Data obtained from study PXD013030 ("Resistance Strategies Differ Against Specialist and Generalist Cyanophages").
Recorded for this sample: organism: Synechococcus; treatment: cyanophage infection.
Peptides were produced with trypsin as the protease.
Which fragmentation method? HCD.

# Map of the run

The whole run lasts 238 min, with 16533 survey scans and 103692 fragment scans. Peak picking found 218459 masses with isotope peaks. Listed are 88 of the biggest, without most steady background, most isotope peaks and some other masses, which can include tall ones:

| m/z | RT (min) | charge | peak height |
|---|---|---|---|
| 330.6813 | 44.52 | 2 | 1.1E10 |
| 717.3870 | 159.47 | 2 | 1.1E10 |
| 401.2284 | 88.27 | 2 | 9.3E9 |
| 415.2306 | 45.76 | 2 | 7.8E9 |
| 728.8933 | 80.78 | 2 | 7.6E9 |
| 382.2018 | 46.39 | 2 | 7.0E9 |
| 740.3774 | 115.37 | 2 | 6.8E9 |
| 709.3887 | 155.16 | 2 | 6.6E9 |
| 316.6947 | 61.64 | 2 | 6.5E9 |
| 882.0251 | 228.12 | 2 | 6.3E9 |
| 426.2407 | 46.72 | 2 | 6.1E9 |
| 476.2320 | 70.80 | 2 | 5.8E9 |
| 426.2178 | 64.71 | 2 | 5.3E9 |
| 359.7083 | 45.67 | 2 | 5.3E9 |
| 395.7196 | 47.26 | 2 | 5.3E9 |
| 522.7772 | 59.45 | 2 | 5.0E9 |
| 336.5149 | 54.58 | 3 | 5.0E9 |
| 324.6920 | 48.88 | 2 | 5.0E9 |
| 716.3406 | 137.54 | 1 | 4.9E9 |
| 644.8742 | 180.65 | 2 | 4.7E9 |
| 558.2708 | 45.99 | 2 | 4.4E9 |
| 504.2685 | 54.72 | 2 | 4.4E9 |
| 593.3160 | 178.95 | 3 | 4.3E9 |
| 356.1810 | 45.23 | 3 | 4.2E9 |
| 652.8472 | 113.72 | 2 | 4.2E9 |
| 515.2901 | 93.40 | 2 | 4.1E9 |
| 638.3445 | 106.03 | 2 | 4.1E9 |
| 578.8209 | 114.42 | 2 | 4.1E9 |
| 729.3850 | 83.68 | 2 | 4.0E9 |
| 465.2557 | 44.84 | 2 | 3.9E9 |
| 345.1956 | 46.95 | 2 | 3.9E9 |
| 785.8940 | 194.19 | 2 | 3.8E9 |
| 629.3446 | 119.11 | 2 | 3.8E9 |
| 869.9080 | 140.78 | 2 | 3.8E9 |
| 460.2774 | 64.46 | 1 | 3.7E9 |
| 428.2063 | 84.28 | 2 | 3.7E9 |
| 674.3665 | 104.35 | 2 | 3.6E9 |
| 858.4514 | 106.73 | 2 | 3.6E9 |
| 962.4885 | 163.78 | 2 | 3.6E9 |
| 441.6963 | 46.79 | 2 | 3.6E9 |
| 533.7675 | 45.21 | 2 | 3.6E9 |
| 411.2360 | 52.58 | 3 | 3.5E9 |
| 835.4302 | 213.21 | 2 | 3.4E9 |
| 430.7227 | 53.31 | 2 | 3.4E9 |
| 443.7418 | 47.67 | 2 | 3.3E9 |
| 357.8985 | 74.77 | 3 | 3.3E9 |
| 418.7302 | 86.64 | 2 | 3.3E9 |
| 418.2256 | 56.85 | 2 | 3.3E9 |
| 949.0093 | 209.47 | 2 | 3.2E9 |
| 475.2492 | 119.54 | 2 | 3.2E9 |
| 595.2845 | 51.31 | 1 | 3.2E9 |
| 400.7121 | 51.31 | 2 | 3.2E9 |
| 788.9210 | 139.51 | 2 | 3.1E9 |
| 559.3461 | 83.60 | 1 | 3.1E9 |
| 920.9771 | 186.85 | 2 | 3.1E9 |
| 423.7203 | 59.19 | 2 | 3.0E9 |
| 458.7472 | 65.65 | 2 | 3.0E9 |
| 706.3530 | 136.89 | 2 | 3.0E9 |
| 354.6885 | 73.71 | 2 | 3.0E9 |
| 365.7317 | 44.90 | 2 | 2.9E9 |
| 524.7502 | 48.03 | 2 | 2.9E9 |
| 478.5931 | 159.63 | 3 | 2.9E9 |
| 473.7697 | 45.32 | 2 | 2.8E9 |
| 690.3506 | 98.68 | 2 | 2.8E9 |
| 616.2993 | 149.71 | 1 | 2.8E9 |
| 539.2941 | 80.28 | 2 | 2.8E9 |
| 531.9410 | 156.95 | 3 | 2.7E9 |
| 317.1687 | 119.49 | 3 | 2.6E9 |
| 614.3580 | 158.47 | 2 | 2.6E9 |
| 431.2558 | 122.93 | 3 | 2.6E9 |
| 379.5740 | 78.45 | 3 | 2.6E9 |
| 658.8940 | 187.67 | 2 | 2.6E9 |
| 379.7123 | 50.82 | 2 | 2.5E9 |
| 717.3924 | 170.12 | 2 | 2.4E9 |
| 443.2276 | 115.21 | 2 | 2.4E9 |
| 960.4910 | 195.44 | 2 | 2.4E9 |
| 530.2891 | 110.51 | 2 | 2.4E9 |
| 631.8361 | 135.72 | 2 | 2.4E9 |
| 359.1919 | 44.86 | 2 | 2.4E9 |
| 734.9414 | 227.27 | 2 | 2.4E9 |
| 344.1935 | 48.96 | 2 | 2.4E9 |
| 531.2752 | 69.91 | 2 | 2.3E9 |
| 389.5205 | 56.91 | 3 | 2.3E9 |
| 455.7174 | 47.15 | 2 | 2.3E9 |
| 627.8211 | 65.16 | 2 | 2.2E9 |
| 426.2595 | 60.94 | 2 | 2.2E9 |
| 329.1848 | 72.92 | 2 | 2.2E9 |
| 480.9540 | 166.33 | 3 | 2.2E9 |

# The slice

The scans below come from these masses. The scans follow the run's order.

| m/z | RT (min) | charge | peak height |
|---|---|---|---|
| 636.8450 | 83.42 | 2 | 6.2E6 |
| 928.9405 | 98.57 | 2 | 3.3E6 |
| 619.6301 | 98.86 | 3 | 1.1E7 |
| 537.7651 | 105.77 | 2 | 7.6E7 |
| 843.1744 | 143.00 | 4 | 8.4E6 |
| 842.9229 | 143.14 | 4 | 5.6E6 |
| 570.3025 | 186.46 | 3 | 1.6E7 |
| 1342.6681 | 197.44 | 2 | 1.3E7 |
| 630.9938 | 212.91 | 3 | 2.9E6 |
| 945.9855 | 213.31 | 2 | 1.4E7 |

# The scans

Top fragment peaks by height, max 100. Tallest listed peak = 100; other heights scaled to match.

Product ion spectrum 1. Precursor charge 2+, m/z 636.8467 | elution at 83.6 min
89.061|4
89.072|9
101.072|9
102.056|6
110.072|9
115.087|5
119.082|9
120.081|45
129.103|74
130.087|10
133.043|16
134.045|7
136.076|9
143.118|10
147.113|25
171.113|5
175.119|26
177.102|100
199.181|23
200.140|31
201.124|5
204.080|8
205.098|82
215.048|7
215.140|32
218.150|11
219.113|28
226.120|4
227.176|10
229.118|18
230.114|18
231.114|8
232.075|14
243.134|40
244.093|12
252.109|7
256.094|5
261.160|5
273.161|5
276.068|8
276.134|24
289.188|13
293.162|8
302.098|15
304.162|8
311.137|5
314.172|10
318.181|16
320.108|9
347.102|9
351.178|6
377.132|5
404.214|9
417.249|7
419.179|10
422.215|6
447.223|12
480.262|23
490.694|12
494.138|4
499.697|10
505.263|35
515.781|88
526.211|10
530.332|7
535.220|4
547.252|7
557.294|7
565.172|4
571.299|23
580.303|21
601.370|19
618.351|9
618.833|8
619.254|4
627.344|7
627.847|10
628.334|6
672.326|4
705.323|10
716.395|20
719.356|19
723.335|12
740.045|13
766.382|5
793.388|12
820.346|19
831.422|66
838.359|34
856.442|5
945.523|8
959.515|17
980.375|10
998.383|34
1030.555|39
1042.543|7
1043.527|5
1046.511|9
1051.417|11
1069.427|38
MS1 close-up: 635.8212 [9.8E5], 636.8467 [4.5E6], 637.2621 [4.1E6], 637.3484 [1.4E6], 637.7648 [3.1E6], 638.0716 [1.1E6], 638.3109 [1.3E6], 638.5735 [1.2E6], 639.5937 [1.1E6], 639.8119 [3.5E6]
Annotation: 175.119 is y(1) +R | 304.162 is y(2) +E | 417.249 is y(3) +I | 530.332 is y(4) +L | 601.370 is y(5) +A | 716.395 is y(6) +D | 831.422 is y(7) +D | 959.515 is y(8) +K | 480.262 is y(8) 2+ | 1030.555 is y(9) +A | 515.781 is y(9) 2+ | 580.303 is y(10) 2+ +E | 243.134 is b(2) +LE | 314.172 is b(3) +A | 557.294 is b(5) +KD | 672.326 is b(6) +D | 856.442 is b(8) +AL | 571.299 is y(10)-H2O 2+ | 215.140 is a(2) | 628.334 is prec-NH3 2+ | 302.098 is int DDA | 102.056 is Imm-E
First choice: LEAKDDALIER, near certain, 99%

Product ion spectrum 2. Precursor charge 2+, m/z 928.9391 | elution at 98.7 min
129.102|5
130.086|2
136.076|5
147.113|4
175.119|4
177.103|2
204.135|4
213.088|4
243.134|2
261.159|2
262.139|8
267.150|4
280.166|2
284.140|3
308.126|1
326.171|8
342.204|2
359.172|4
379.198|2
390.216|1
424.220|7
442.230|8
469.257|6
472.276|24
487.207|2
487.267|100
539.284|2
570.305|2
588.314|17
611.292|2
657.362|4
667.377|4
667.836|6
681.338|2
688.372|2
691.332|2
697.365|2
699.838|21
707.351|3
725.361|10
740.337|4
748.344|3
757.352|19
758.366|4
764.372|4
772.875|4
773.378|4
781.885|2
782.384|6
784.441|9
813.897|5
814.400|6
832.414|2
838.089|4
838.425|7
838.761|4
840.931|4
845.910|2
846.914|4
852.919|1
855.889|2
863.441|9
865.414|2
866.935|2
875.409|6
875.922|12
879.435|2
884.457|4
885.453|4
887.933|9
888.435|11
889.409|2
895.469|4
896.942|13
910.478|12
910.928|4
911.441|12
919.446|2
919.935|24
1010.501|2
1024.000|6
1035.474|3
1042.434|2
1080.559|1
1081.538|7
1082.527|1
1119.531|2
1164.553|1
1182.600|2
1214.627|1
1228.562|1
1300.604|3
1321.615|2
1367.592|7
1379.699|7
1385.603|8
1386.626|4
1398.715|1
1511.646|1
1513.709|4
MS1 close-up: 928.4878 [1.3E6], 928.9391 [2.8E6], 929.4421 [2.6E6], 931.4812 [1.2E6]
Annotation: 147.113 is y(1) +K | 262.139 is y(2) +D | 472.276 is y(4) +PL | 657.362 is y(6) +GQ | 895.469 is y(8) +HT | 1010.501 is y(9) +D | 1081.538 is y(10) +A | 1228.562 is y(11) +M(ox) | 699.838 is y(13) 2+ +GL | 1513.709 is y(14) +N(deam) | 757.352 is y(14) 2+ | 813.897 is y(15) 2+ +L | 1385.603 is b(13) | 855.889 is b(16) 2+ +PLD | 129.102 is y(1)-H2O | 130.086 is y(1)-NH3 | 667.836 is y(13)-CH4SO 2+ | 691.332 is y(13)-NH3 2+ | 748.344 is y(14)-H2O 2+ | 213.088 is b(2)-H2O | 326.171 is b(3)-H2O | 611.292 is b(6)-H2O | 1035.474 is b(10)-CH4SO | 1321.615 is b(13)-CH4SO | 1367.592 is b(13)-H2O | 896.942 is prec-CH4SO 2+ | 919.935 is prec-H2O 2+ | 814.400 is y(15) 2+ M+1
First choice: ETLN(deam)GLM(ox)ADHTGQPLDK, near certain, 99%

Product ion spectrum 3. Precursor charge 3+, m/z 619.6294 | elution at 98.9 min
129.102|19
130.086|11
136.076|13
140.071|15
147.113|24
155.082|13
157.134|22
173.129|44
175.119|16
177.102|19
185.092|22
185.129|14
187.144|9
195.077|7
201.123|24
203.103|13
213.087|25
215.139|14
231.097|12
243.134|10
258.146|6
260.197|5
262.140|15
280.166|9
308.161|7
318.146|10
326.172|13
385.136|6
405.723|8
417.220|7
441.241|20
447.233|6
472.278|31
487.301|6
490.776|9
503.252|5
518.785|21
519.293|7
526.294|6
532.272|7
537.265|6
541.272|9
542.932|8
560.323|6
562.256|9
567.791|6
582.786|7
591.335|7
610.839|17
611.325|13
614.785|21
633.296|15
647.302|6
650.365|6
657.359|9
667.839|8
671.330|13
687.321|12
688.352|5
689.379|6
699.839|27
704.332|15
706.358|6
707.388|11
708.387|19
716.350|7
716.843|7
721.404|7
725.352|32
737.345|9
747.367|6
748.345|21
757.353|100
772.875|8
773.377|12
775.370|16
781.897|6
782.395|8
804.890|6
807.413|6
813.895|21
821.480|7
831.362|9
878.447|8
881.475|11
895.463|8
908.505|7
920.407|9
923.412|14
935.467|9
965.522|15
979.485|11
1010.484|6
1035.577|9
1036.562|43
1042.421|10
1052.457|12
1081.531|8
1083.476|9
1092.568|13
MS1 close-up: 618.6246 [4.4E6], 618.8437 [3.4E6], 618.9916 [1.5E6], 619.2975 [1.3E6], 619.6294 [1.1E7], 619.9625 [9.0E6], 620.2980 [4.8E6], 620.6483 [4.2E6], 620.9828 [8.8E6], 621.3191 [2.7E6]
Same neutral mass as scan 2, at another charge and at about the same time. Shared peaks include that scan's y(4), y(6), y(8), y(9), y(10), y(13) 2+, y(14) 2+ and y(15) 2+.
Annotation: 147.113 is y(1) +K | 262.140 is y(2) +D | 472.278 is y(4) +PL | 657.359 is y(6) +GQ | 895.463 is y(8) +HT | 1010.484 is y(9) +D | 1081.531 is y(10) +A | 541.272 is y(10) 2+ | 614.785 is y(11) 2+ +M(ox) | 671.330 is y(12) 2+ +L | 699.839 is y(13) 2+ +G | 757.353 is y(14) 2+ +N(deam) | 813.895 is y(15) 2+ +L | 542.932 is y(15) 3+ | 231.097 is b(2) +ET | 129.102 is y(1)-H2O | 130.086 is y(1)-NH3 | 878.447 is y(8)-NH3 | 582.786 is y(11)-CH4SO 2+ | 667.839 is y(13)-CH4SO 2+ | 725.352 is y(14)-CH4SO 2+ | 748.345 is y(14)-H2O 2+ | 781.897 is y(15)-CH4SO 2+ | 804.890 is y(15)-H2O 2+ | 213.087 is b(2)-H2O | 326.172 is b(3)-H2O | 203.103 is a(2) | 318.146 is int GLM(ox) | 782.395 is y(15)-CH4SO 2+ M+1
First choice: ETLN(deam)GLM(ox)ADHTGQPLDK, near certain, 99%

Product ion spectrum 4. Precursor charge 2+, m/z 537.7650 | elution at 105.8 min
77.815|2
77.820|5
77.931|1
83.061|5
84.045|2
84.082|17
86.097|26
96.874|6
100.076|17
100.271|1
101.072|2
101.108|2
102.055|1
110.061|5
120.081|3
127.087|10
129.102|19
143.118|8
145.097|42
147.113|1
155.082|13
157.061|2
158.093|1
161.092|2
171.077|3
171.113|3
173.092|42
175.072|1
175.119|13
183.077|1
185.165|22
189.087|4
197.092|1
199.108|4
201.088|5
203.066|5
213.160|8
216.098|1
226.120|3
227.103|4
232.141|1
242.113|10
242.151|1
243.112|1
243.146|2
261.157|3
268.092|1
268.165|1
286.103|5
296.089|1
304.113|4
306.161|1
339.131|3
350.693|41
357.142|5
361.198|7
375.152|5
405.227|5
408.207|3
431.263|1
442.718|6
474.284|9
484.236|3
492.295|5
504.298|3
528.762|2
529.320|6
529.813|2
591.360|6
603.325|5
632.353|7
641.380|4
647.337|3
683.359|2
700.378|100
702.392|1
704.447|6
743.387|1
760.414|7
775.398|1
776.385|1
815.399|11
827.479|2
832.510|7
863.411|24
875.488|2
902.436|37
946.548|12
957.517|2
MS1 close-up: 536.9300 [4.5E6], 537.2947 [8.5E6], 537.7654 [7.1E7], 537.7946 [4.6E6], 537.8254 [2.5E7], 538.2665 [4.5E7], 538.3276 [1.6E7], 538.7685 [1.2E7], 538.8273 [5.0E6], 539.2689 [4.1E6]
Annotation: 175.119 is y(1) +R | 361.198 is y(2) +W | 474.284 is y(3) +I | 603.325 is y(4) +E | 700.378 is y(5) +P | 350.693 is y(5) 2+ | 815.399 is y(6) +D | 408.207 is y(6) 2+ | 902.436 is y(7) +S | 173.092 is b(2) +AT | 375.152 is b(4) +SD | 158.093 is y(1)-NH3 | 442.718 is y(7)-H2O 2+ | 155.082 is b(2)-H2O | 242.113 is b(3)-H2O | 357.142 is b(4)-H2O | 145.097 is a(2) | 528.762 is prec-H2O 2+ | 161.092 is int TS-CO | 171.077 is int TS-H2O | 175.072 is int SD-CO | 189.087 is int TS | 199.108 is int PE-CO | 203.066 is int SD | 227.103 is int PE | 286.103 is int TSD-H2O | 304.113 is int TSD | 84.045 is Imm-E-H2O | 86.097 is Imm-L/I | 102.055 is Imm-E
First choice: ATSDPEIWR, near certain, 99%
Likely co-fragmented peptide: KNQLVFIGR/2 at m/z 537.83, with 232.141 is y(2) | 243.146 is b(2) | 492.295 is y(4) | 591.360 is y(5) | 704.447 is y(6) | 832.510 is y(7) | 946.548 is y(8)

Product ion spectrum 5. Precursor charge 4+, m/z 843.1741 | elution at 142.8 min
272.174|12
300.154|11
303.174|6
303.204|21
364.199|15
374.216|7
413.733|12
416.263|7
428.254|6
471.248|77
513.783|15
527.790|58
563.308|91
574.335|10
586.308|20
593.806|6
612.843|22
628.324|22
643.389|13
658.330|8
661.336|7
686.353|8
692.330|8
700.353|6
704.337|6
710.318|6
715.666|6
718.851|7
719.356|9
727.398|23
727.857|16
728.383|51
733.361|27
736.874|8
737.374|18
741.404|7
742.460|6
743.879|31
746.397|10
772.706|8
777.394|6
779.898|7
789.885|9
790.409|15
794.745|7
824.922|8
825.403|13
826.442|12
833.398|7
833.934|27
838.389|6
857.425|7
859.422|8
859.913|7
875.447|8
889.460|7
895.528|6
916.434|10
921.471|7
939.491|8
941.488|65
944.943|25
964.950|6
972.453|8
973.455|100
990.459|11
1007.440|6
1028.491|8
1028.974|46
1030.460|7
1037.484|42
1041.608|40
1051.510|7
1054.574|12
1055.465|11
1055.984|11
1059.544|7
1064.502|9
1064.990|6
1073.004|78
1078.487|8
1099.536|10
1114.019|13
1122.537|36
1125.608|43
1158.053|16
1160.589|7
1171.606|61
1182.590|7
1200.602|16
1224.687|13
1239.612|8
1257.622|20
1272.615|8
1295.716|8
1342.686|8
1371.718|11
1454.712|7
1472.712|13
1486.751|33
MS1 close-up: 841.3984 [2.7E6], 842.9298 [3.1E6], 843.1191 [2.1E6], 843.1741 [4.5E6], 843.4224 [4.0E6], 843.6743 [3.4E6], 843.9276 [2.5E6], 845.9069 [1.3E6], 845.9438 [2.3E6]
Annotation: 303.204 is y(3) +GVK | 574.335 is y(5) +RN(deam) | 1171.606 is y(11) | 586.308 is y(11) 2+ | 1371.718 is y(13) +TV | 1486.751 is y(14) +D | 743.879 is y(14) 2+ | 916.434 is y(17) 2+ +NC(cam)A | 944.943 is y(18) 2+ +G | 973.455 is y(19) 2+ +G | 1037.484 is y(20) 2+ +Q | 1073.004 is y(21) 2+ +A | 715.666 is y(21) 3+ | 1122.537 is y(22) 2+ +V | 1158.053 is y(23) 2+ +A | 628.324 is b(6) | 727.398 is b(7) +V | 364.199 is b(7) 2+ | 413.733 is b(8) 2+ +V | 941.488 is b(9) +D | 471.248 is b(9) 2+ | 1054.574 is b(10) +L | 527.790 is b(10) 2+ | 1125.608 is b(11) +A | 563.308 is b(11) 2+ | 1224.687 is b(12) +V | 612.843 is b(12) 2+ | 1295.716 is b(13) +A | 1099.536 is b(22) 2+ | 964.950 is y(19)-NH3 2+ | 1028.974 is y(20)-NH3 2+ | 1114.019 is y(22)-NH3 2+ | 300.154 is int DLA
First choice: M(ox)RPGAVVVDLAVAQGGNC(cam)ADTVPGQTVDRN(deam)GVK as its M+1 isotope, very likely, 90%

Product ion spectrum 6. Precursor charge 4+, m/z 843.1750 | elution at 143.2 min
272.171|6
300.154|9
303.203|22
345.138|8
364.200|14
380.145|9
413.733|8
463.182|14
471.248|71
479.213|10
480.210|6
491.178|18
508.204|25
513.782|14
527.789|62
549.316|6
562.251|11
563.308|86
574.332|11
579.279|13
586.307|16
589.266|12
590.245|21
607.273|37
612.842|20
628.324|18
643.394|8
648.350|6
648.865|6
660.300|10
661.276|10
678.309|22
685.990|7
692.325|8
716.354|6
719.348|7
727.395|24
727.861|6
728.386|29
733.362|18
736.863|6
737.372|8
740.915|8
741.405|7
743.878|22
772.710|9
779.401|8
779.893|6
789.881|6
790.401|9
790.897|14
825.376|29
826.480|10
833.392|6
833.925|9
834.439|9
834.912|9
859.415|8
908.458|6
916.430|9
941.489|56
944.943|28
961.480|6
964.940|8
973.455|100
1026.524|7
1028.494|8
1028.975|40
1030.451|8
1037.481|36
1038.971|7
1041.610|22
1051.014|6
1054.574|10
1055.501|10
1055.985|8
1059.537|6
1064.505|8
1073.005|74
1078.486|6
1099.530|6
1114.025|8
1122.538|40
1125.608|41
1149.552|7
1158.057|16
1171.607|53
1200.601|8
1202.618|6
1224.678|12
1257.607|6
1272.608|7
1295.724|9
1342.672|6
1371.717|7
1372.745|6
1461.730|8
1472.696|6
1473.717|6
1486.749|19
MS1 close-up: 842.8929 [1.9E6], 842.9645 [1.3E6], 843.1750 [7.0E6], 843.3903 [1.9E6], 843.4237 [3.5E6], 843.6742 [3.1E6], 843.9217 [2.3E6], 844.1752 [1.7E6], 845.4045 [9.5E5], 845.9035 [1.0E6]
Annotation: 303.203 is y(3) +GVK | 574.332 is y(5) +RN(deam) | 1171.607 is y(11) | 586.307 is y(11) 2+ | 1371.717 is y(13) +TV | 1486.749 is y(14) +D | 743.878 is y(14) 2+ | 779.401 is y(15) 2+ +A | 859.415 is y(16) 2+ +C(cam) | 916.430 is y(17) 2+ +N | 944.943 is y(18) 2+ +G | 973.455 is y(19) 2+ +G | 1037.481 is y(20) 2+ +Q | 1073.005 is y(21) 2+ +A | 1122.538 is y(22) 2+ +V | 1158.057 is y(23) 2+ +A | 628.324 is b(6) | 727.395 is b(7) +V | 364.200 is b(7) 2+ | 413.733 is b(8) 2+ +V | 941.489 is b(9) +D | 471.248 is b(9) 2+ | 1054.574 is b(10) +L | 527.789 is b(10) 2+ | 1125.608 is b(11) +A | 563.308 is b(11) 2+ | 1224.678 is b(12) +V | 612.842 is b(12) 2+ | 1295.724 is b(13) +A | 1099.530 is b(22) 2+ | 964.940 is y(19)-NH3 2+ | 1028.975 is y(20)-NH3 2+ | 1114.025 is y(22)-NH3 2+ | 1149.552 is y(23)-NH3 2+ | 300.154 is int DLA
First choice: M(ox)RPGAVVVDLAVAQGGNC(cam)ADTVPGQTVDRN(deam)GVK as its M+1 isotope, very likely, 90%

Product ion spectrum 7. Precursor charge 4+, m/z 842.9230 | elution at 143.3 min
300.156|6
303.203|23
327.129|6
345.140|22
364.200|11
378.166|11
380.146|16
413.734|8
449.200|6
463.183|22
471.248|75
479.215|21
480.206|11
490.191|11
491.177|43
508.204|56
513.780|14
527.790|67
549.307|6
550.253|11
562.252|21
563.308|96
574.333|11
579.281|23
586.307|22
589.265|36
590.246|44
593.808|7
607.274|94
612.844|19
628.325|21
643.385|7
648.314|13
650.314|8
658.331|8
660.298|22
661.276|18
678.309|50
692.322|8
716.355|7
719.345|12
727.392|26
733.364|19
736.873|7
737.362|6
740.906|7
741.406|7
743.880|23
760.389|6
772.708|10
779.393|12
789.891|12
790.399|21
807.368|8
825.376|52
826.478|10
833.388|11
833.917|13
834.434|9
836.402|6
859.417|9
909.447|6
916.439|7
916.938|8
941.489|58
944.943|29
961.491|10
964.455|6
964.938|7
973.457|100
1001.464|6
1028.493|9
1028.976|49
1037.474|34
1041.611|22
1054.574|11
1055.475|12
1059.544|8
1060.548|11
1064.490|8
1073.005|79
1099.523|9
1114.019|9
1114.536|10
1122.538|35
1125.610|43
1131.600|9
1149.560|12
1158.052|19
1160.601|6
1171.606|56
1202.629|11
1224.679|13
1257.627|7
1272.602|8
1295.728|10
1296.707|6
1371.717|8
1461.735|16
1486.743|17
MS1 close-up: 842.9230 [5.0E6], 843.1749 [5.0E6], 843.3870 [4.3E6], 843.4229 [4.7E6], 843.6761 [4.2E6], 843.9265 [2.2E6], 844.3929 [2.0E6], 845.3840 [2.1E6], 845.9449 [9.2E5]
Annotation: 303.203 is y(3) +GVK | 574.333 is y(5) +RN(deam) | 1171.606 is y(11) | 586.307 is y(11) 2+ | 1371.717 is y(13) +TV | 1486.743 is y(14) +D | 743.880 is y(14) 2+ | 779.393 is y(15) 2+ +A | 859.417 is y(16) 2+ +C(cam) | 916.439 is y(17) 2+ +N | 944.943 is y(18) 2+ +G | 973.457 is y(19) 2+ +G | 1073.005 is y(21) 2+ +AQ | 1122.538 is y(22) 2+ +V | 1158.052 is y(23) 2+ +A | 628.325 is b(6) | 727.392 is b(7) +V | 364.200 is b(7) 2+ | 413.734 is b(8) 2+ +V | 941.489 is b(9) +D | 471.248 is b(9) 2+ | 1054.574 is b(10) +L | 527.790 is b(10) 2+ | 1125.610 is b(11) +A | 563.308 is b(11) 2+ | 1224.679 is b(12) +V | 612.844 is b(12) 2+ | 1295.728 is b(13) +A | 740.906 is b(15) 2+ +QG | 964.455 is y(19)-H2O 2+ | 964.938 is y(19)-NH3 2+ | 1028.976 is y(20)-NH3 2+ | 1064.490 is y(21)-NH3 2+ | 1114.019 is y(22)-NH3 2+ | 300.156 is int DLA | 741.406 is b(15) 2+ M+1 | 916.938 is y(17) 2+ M+1
First choice: MRP(ox)GAVVVDLAVAQGGNC(cam)ADTVPGQTVDRN(deam)GVK, toss-up, 50%; alternatively M(ox)RPGAVVVDLAVAQGGNC(cam)ADTVPGQTVDRN(deam)GVK, toss-up, 45%

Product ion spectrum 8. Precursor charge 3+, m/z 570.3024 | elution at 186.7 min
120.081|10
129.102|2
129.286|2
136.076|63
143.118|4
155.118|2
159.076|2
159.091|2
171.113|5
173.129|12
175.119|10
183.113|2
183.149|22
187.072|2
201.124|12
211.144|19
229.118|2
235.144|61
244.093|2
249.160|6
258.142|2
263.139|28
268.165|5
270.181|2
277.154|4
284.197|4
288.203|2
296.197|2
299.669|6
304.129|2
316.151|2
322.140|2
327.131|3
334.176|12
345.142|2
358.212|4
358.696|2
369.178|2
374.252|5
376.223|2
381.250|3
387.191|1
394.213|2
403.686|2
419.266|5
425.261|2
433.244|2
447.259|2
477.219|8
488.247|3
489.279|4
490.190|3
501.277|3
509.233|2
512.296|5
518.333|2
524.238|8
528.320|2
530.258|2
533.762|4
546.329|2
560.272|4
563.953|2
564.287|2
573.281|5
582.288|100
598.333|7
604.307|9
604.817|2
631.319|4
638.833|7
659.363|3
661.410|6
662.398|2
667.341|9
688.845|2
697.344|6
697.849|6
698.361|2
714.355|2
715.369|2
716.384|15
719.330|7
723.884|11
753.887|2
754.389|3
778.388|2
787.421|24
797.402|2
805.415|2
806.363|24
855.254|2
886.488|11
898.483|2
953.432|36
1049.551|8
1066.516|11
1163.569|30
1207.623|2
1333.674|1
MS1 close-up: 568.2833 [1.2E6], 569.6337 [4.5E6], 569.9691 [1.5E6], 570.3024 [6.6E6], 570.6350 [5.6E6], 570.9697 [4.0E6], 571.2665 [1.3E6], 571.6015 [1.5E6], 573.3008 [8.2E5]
Annotation: 175.119 is y(1) +R | 374.252 is y(3) +AK | 489.279 is y(4) +D | 604.307 is y(5) +D | 719.330 is y(6) +D | 806.363 is y(7) +S | 403.686 is y(7) 2+ | 953.432 is y(8) +F | 477.219 is y(8) 2+ | 1066.516 is y(9) +L | 533.762 is y(9) 2+ | 1163.569 is y(10) +P | 582.288 is y(10) 2+ | 638.833 is y(11) 2+ +L | 1333.674 is y(12) +G | 667.341 is y(12) 2+ | 723.884 is y(13) 2+ +L | 805.415 is y(14) 2+ +Y | 263.139 is b(2) +VY | 376.223 is b(3) +L | 433.244 is b(4) +G | 546.329 is b(5) +L | 573.281 is y(10)-H2O 2+ | 715.369 is y(13)-NH3 2+ | 358.212 is b(3)-H2O | 528.320 is b(5)-H2O | 235.144 is a(2) | 518.333 is a(5) | 143.118 is int LG-CO | 159.076 is int DA-CO | 171.113 is int LG | 183.149 is int LP-CO | 187.072 is int DA | 211.144 is int LP | 249.160 is int YL-CO | 268.165 is int GLP | 277.154 is int YL | 284.197 is int LGL | 334.176 is int YLG | 381.250 is int LGLP | 447.259 is int YLGL | 560.272 is int PLFSD | 120.081 is Imm-F | 136.076 is Imm-Y
First choice: VYLGLPLFSDDDAKR, near certain, 99%

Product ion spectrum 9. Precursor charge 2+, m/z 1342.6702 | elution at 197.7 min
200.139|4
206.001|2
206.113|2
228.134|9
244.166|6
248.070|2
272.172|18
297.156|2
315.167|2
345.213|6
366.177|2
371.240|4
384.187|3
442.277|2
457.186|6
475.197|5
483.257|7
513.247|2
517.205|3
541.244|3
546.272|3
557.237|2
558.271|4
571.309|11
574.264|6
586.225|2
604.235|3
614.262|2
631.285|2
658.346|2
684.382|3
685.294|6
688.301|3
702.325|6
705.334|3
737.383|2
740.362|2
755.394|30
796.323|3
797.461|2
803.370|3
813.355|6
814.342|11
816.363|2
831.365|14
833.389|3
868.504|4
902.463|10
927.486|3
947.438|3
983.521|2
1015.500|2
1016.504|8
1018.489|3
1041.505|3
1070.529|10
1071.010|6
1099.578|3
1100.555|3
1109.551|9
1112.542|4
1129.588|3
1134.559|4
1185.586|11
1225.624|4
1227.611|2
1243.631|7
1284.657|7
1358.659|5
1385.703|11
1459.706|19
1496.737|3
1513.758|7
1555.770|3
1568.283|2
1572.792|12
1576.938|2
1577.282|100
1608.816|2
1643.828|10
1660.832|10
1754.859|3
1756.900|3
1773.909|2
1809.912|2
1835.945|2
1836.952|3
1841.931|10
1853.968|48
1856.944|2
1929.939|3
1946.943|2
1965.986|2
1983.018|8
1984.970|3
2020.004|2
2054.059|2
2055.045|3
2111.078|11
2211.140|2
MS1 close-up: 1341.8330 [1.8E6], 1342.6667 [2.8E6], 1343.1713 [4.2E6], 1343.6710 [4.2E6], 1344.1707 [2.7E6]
Annotation: 244.166 is y(2) +PK | 345.213 is y(3) +T | 571.309 is y(5) +PE | 658.346 is y(6) +S | 755.394 is y(7) +P | 902.463 is y(8) +F | 1016.504 is y(9) +N | 1129.588 is y(10) +L | 1243.631 is y(11) +N | 1358.659 is y(12) +D | 1459.706 is y(13) +T | 1572.792 is y(14) +I | 1643.828 is y(15) +A | 1756.900 is y(16) +L | 1853.968 is y(17) +P | 927.486 is y(17) 2+ | 1983.018 is y(18) +E | 2054.059 is y(19) +A | 2111.078 is y(20) +G | 1185.586 is y(22) 2+ +C(cam)V | 228.134 is b(2) +NL | 315.167 is b(3) +S | 475.197 is b(4) +C(cam) | 574.264 is b(5) +V | 631.285 is b(6) +G | 702.325 is b(7) +A | 831.365 is b(8) +E | 1041.505 is b(10) +PL | 1112.542 is b(11) +A | 1225.624 is b(12) +I | 1929.939 is b(18) | 737.383 is y(7)-H2O | 1835.945 is y(17)-H2O | 1836.952 is y(17)-NH3 | 1965.986 is y(18)-NH3 | 297.156 is b(3)-H2O | 457.186 is b(4)-H2O | 557.237 is b(5)-NH3 | 614.262 is b(6)-NH3 | 685.294 is b(7)-NH3 | 813.355 is b(8)-H2O | 814.342 is b(8)-NH3 | 200.139 is a(2) | 546.272 is a(5) | 803.370 is a(8) | 248.070 is int SC(cam) | 2055.045 is y(19) M+1
First choice: NLSC(cam)VGAEPLAITDNLNFPSPETPK, near certain, 99%

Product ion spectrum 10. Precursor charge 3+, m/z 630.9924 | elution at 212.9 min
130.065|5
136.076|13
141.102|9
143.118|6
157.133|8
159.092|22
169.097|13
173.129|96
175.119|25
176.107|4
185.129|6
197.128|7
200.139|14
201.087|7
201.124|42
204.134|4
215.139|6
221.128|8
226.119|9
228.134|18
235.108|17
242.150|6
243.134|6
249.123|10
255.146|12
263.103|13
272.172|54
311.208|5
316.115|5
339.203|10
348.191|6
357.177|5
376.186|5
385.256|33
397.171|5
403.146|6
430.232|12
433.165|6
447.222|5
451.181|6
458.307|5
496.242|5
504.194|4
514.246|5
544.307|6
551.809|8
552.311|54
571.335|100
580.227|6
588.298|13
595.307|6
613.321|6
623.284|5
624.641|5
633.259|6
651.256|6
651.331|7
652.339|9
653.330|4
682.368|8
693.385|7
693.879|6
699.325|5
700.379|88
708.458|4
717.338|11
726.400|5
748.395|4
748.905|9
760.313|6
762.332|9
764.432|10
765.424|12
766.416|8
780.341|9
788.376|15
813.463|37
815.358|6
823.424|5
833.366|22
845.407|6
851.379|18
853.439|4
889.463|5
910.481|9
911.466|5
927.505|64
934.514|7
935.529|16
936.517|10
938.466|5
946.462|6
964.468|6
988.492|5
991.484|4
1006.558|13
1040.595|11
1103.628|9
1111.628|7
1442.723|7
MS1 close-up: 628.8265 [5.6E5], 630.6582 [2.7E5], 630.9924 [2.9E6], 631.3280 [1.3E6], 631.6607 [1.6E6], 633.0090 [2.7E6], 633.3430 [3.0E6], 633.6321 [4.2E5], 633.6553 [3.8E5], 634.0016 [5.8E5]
Annotation: 175.119 is y(1) +R | 272.172 is y(2) +P | 385.256 is y(3) +L | 571.335 is y(4) +W | 700.379 is y(5) +E | 813.463 is y(6) +L | 927.505 is y(7) +N | 1040.595 is y(8) +I | 1111.628 is y(9) +A | 1442.723 is y(12) +SDE | 201.124 is b(2) +TV | 348.191 is b(3) +F | 780.341 is b(7) | 851.379 is b(8) +A | 964.468 is b(9) +I | 255.146 is y(2)-NH3 | 682.368 is y(5)-H2O | 910.481 is y(7)-NH3 | 762.332 is b(7)-H2O | 833.366 is b(8)-H2O | 173.129 is a(2) | 157.133 is int AI-CO | 185.129 is int AI | 200.139 is int IN-CO | 201.087 is int EA | 215.139 is int LE-CO | 221.128 is int FT-CO | 228.134 is int IN | 243.134 is int LE | 249.123 is int FT | 316.115 is int DEA | 357.177 is int NLE | 403.146 is int SDEA | 451.181 is int FTSD | 159.092 is Imm-W
First choice: TVFTSDEAINLEWLPR, near certain, 99%

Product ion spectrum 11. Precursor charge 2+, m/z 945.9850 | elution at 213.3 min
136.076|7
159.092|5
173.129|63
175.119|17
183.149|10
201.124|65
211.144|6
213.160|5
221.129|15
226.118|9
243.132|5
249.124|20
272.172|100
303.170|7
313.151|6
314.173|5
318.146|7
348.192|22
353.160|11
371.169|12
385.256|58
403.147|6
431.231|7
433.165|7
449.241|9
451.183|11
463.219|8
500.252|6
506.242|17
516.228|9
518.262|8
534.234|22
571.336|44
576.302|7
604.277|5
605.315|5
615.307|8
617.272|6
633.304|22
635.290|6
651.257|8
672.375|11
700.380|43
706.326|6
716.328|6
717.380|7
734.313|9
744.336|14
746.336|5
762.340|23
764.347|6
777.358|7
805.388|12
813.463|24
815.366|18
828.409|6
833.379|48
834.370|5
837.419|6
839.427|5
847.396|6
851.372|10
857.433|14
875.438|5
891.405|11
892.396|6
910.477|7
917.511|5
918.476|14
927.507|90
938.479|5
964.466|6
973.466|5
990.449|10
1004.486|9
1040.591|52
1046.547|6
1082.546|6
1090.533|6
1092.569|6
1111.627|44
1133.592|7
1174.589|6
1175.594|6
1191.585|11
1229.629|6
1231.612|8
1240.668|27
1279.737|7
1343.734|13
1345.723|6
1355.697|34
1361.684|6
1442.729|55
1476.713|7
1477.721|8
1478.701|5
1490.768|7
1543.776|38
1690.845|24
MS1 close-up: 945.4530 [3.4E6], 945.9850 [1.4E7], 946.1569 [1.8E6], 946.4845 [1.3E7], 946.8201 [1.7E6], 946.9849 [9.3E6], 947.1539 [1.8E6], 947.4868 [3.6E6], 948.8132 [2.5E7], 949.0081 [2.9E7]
The same neutral mass as scan 10, in a different charge state and at about the same time. The peaks in common include that scan's y(3), y(4), y(5), y(6), y(7), y(8), y(9) and y(12).
Annotation: 175.119 is y(1) +R | 272.172 is y(2) +P | 385.256 is y(3) +L | 571.336 is y(4) +W | 700.380 is y(5) +E | 813.463 is y(6) +L | 927.507 is y(7) +N | 1040.591 is y(8) +I | 1111.627 is y(9) +A | 1240.668 is y(10) +E | 1355.697 is y(11) +D | 1442.729 is y(12) +S | 1543.776 is y(13) +T | 1690.845 is y(14) +F | 201.124 is b(2) +TV | 348.192 is b(3) +F | 449.241 is b(4) +T | 851.372 is b(8) | 964.466 is b(9) +I | 1191.585 is b(11) +NL | 910.477 is y(7)-NH3 | 837.419 is y(14)-NH3 2+ | 431.231 is b(4)-H2O | 518.262 is b(5)-H2O | 173.129 is a(2) | 183.149 is int LP-CO | 211.144 is int LP | 221.129 is int FT-CO | 243.132 is int LE | 249.124 is int FT | 314.173 is int EAI | 403.147 is int SDEA | 451.183 is int FTSD | 159.092 is Imm-W
First choice: TVFTSDEAINLEWLPR, near certain, 99%

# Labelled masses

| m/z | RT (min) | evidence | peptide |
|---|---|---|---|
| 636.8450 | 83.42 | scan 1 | LEAKDDALIER |
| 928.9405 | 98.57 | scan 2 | ETLN(deam)GLM(ox)ADHTGQPLDK |
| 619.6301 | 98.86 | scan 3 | ETLN(deam)GLM(ox)ADHTGQPLDK |
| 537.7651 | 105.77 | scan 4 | ATSDPEIWR |
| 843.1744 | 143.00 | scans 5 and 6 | M(ox)RPGAVVVDLAVAQGGNC(cam)ADTVPGQTVDRN(deam)GVK as its M+1 isotope |
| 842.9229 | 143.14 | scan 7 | MRP(ox)GAVVVDLAVAQGGNC(cam)ADTVPGQTVDRN(deam)GVK (site uncertain) |
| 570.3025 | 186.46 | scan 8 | VYLGLPLFSDDDAKR |
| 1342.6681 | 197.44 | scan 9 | NLSC(cam)VGAEPLAITDNLNFPSPETPK |
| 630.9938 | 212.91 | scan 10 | TVFTSDEAINLEWLPR |
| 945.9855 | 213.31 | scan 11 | TVFTSDEAINLEWLPR |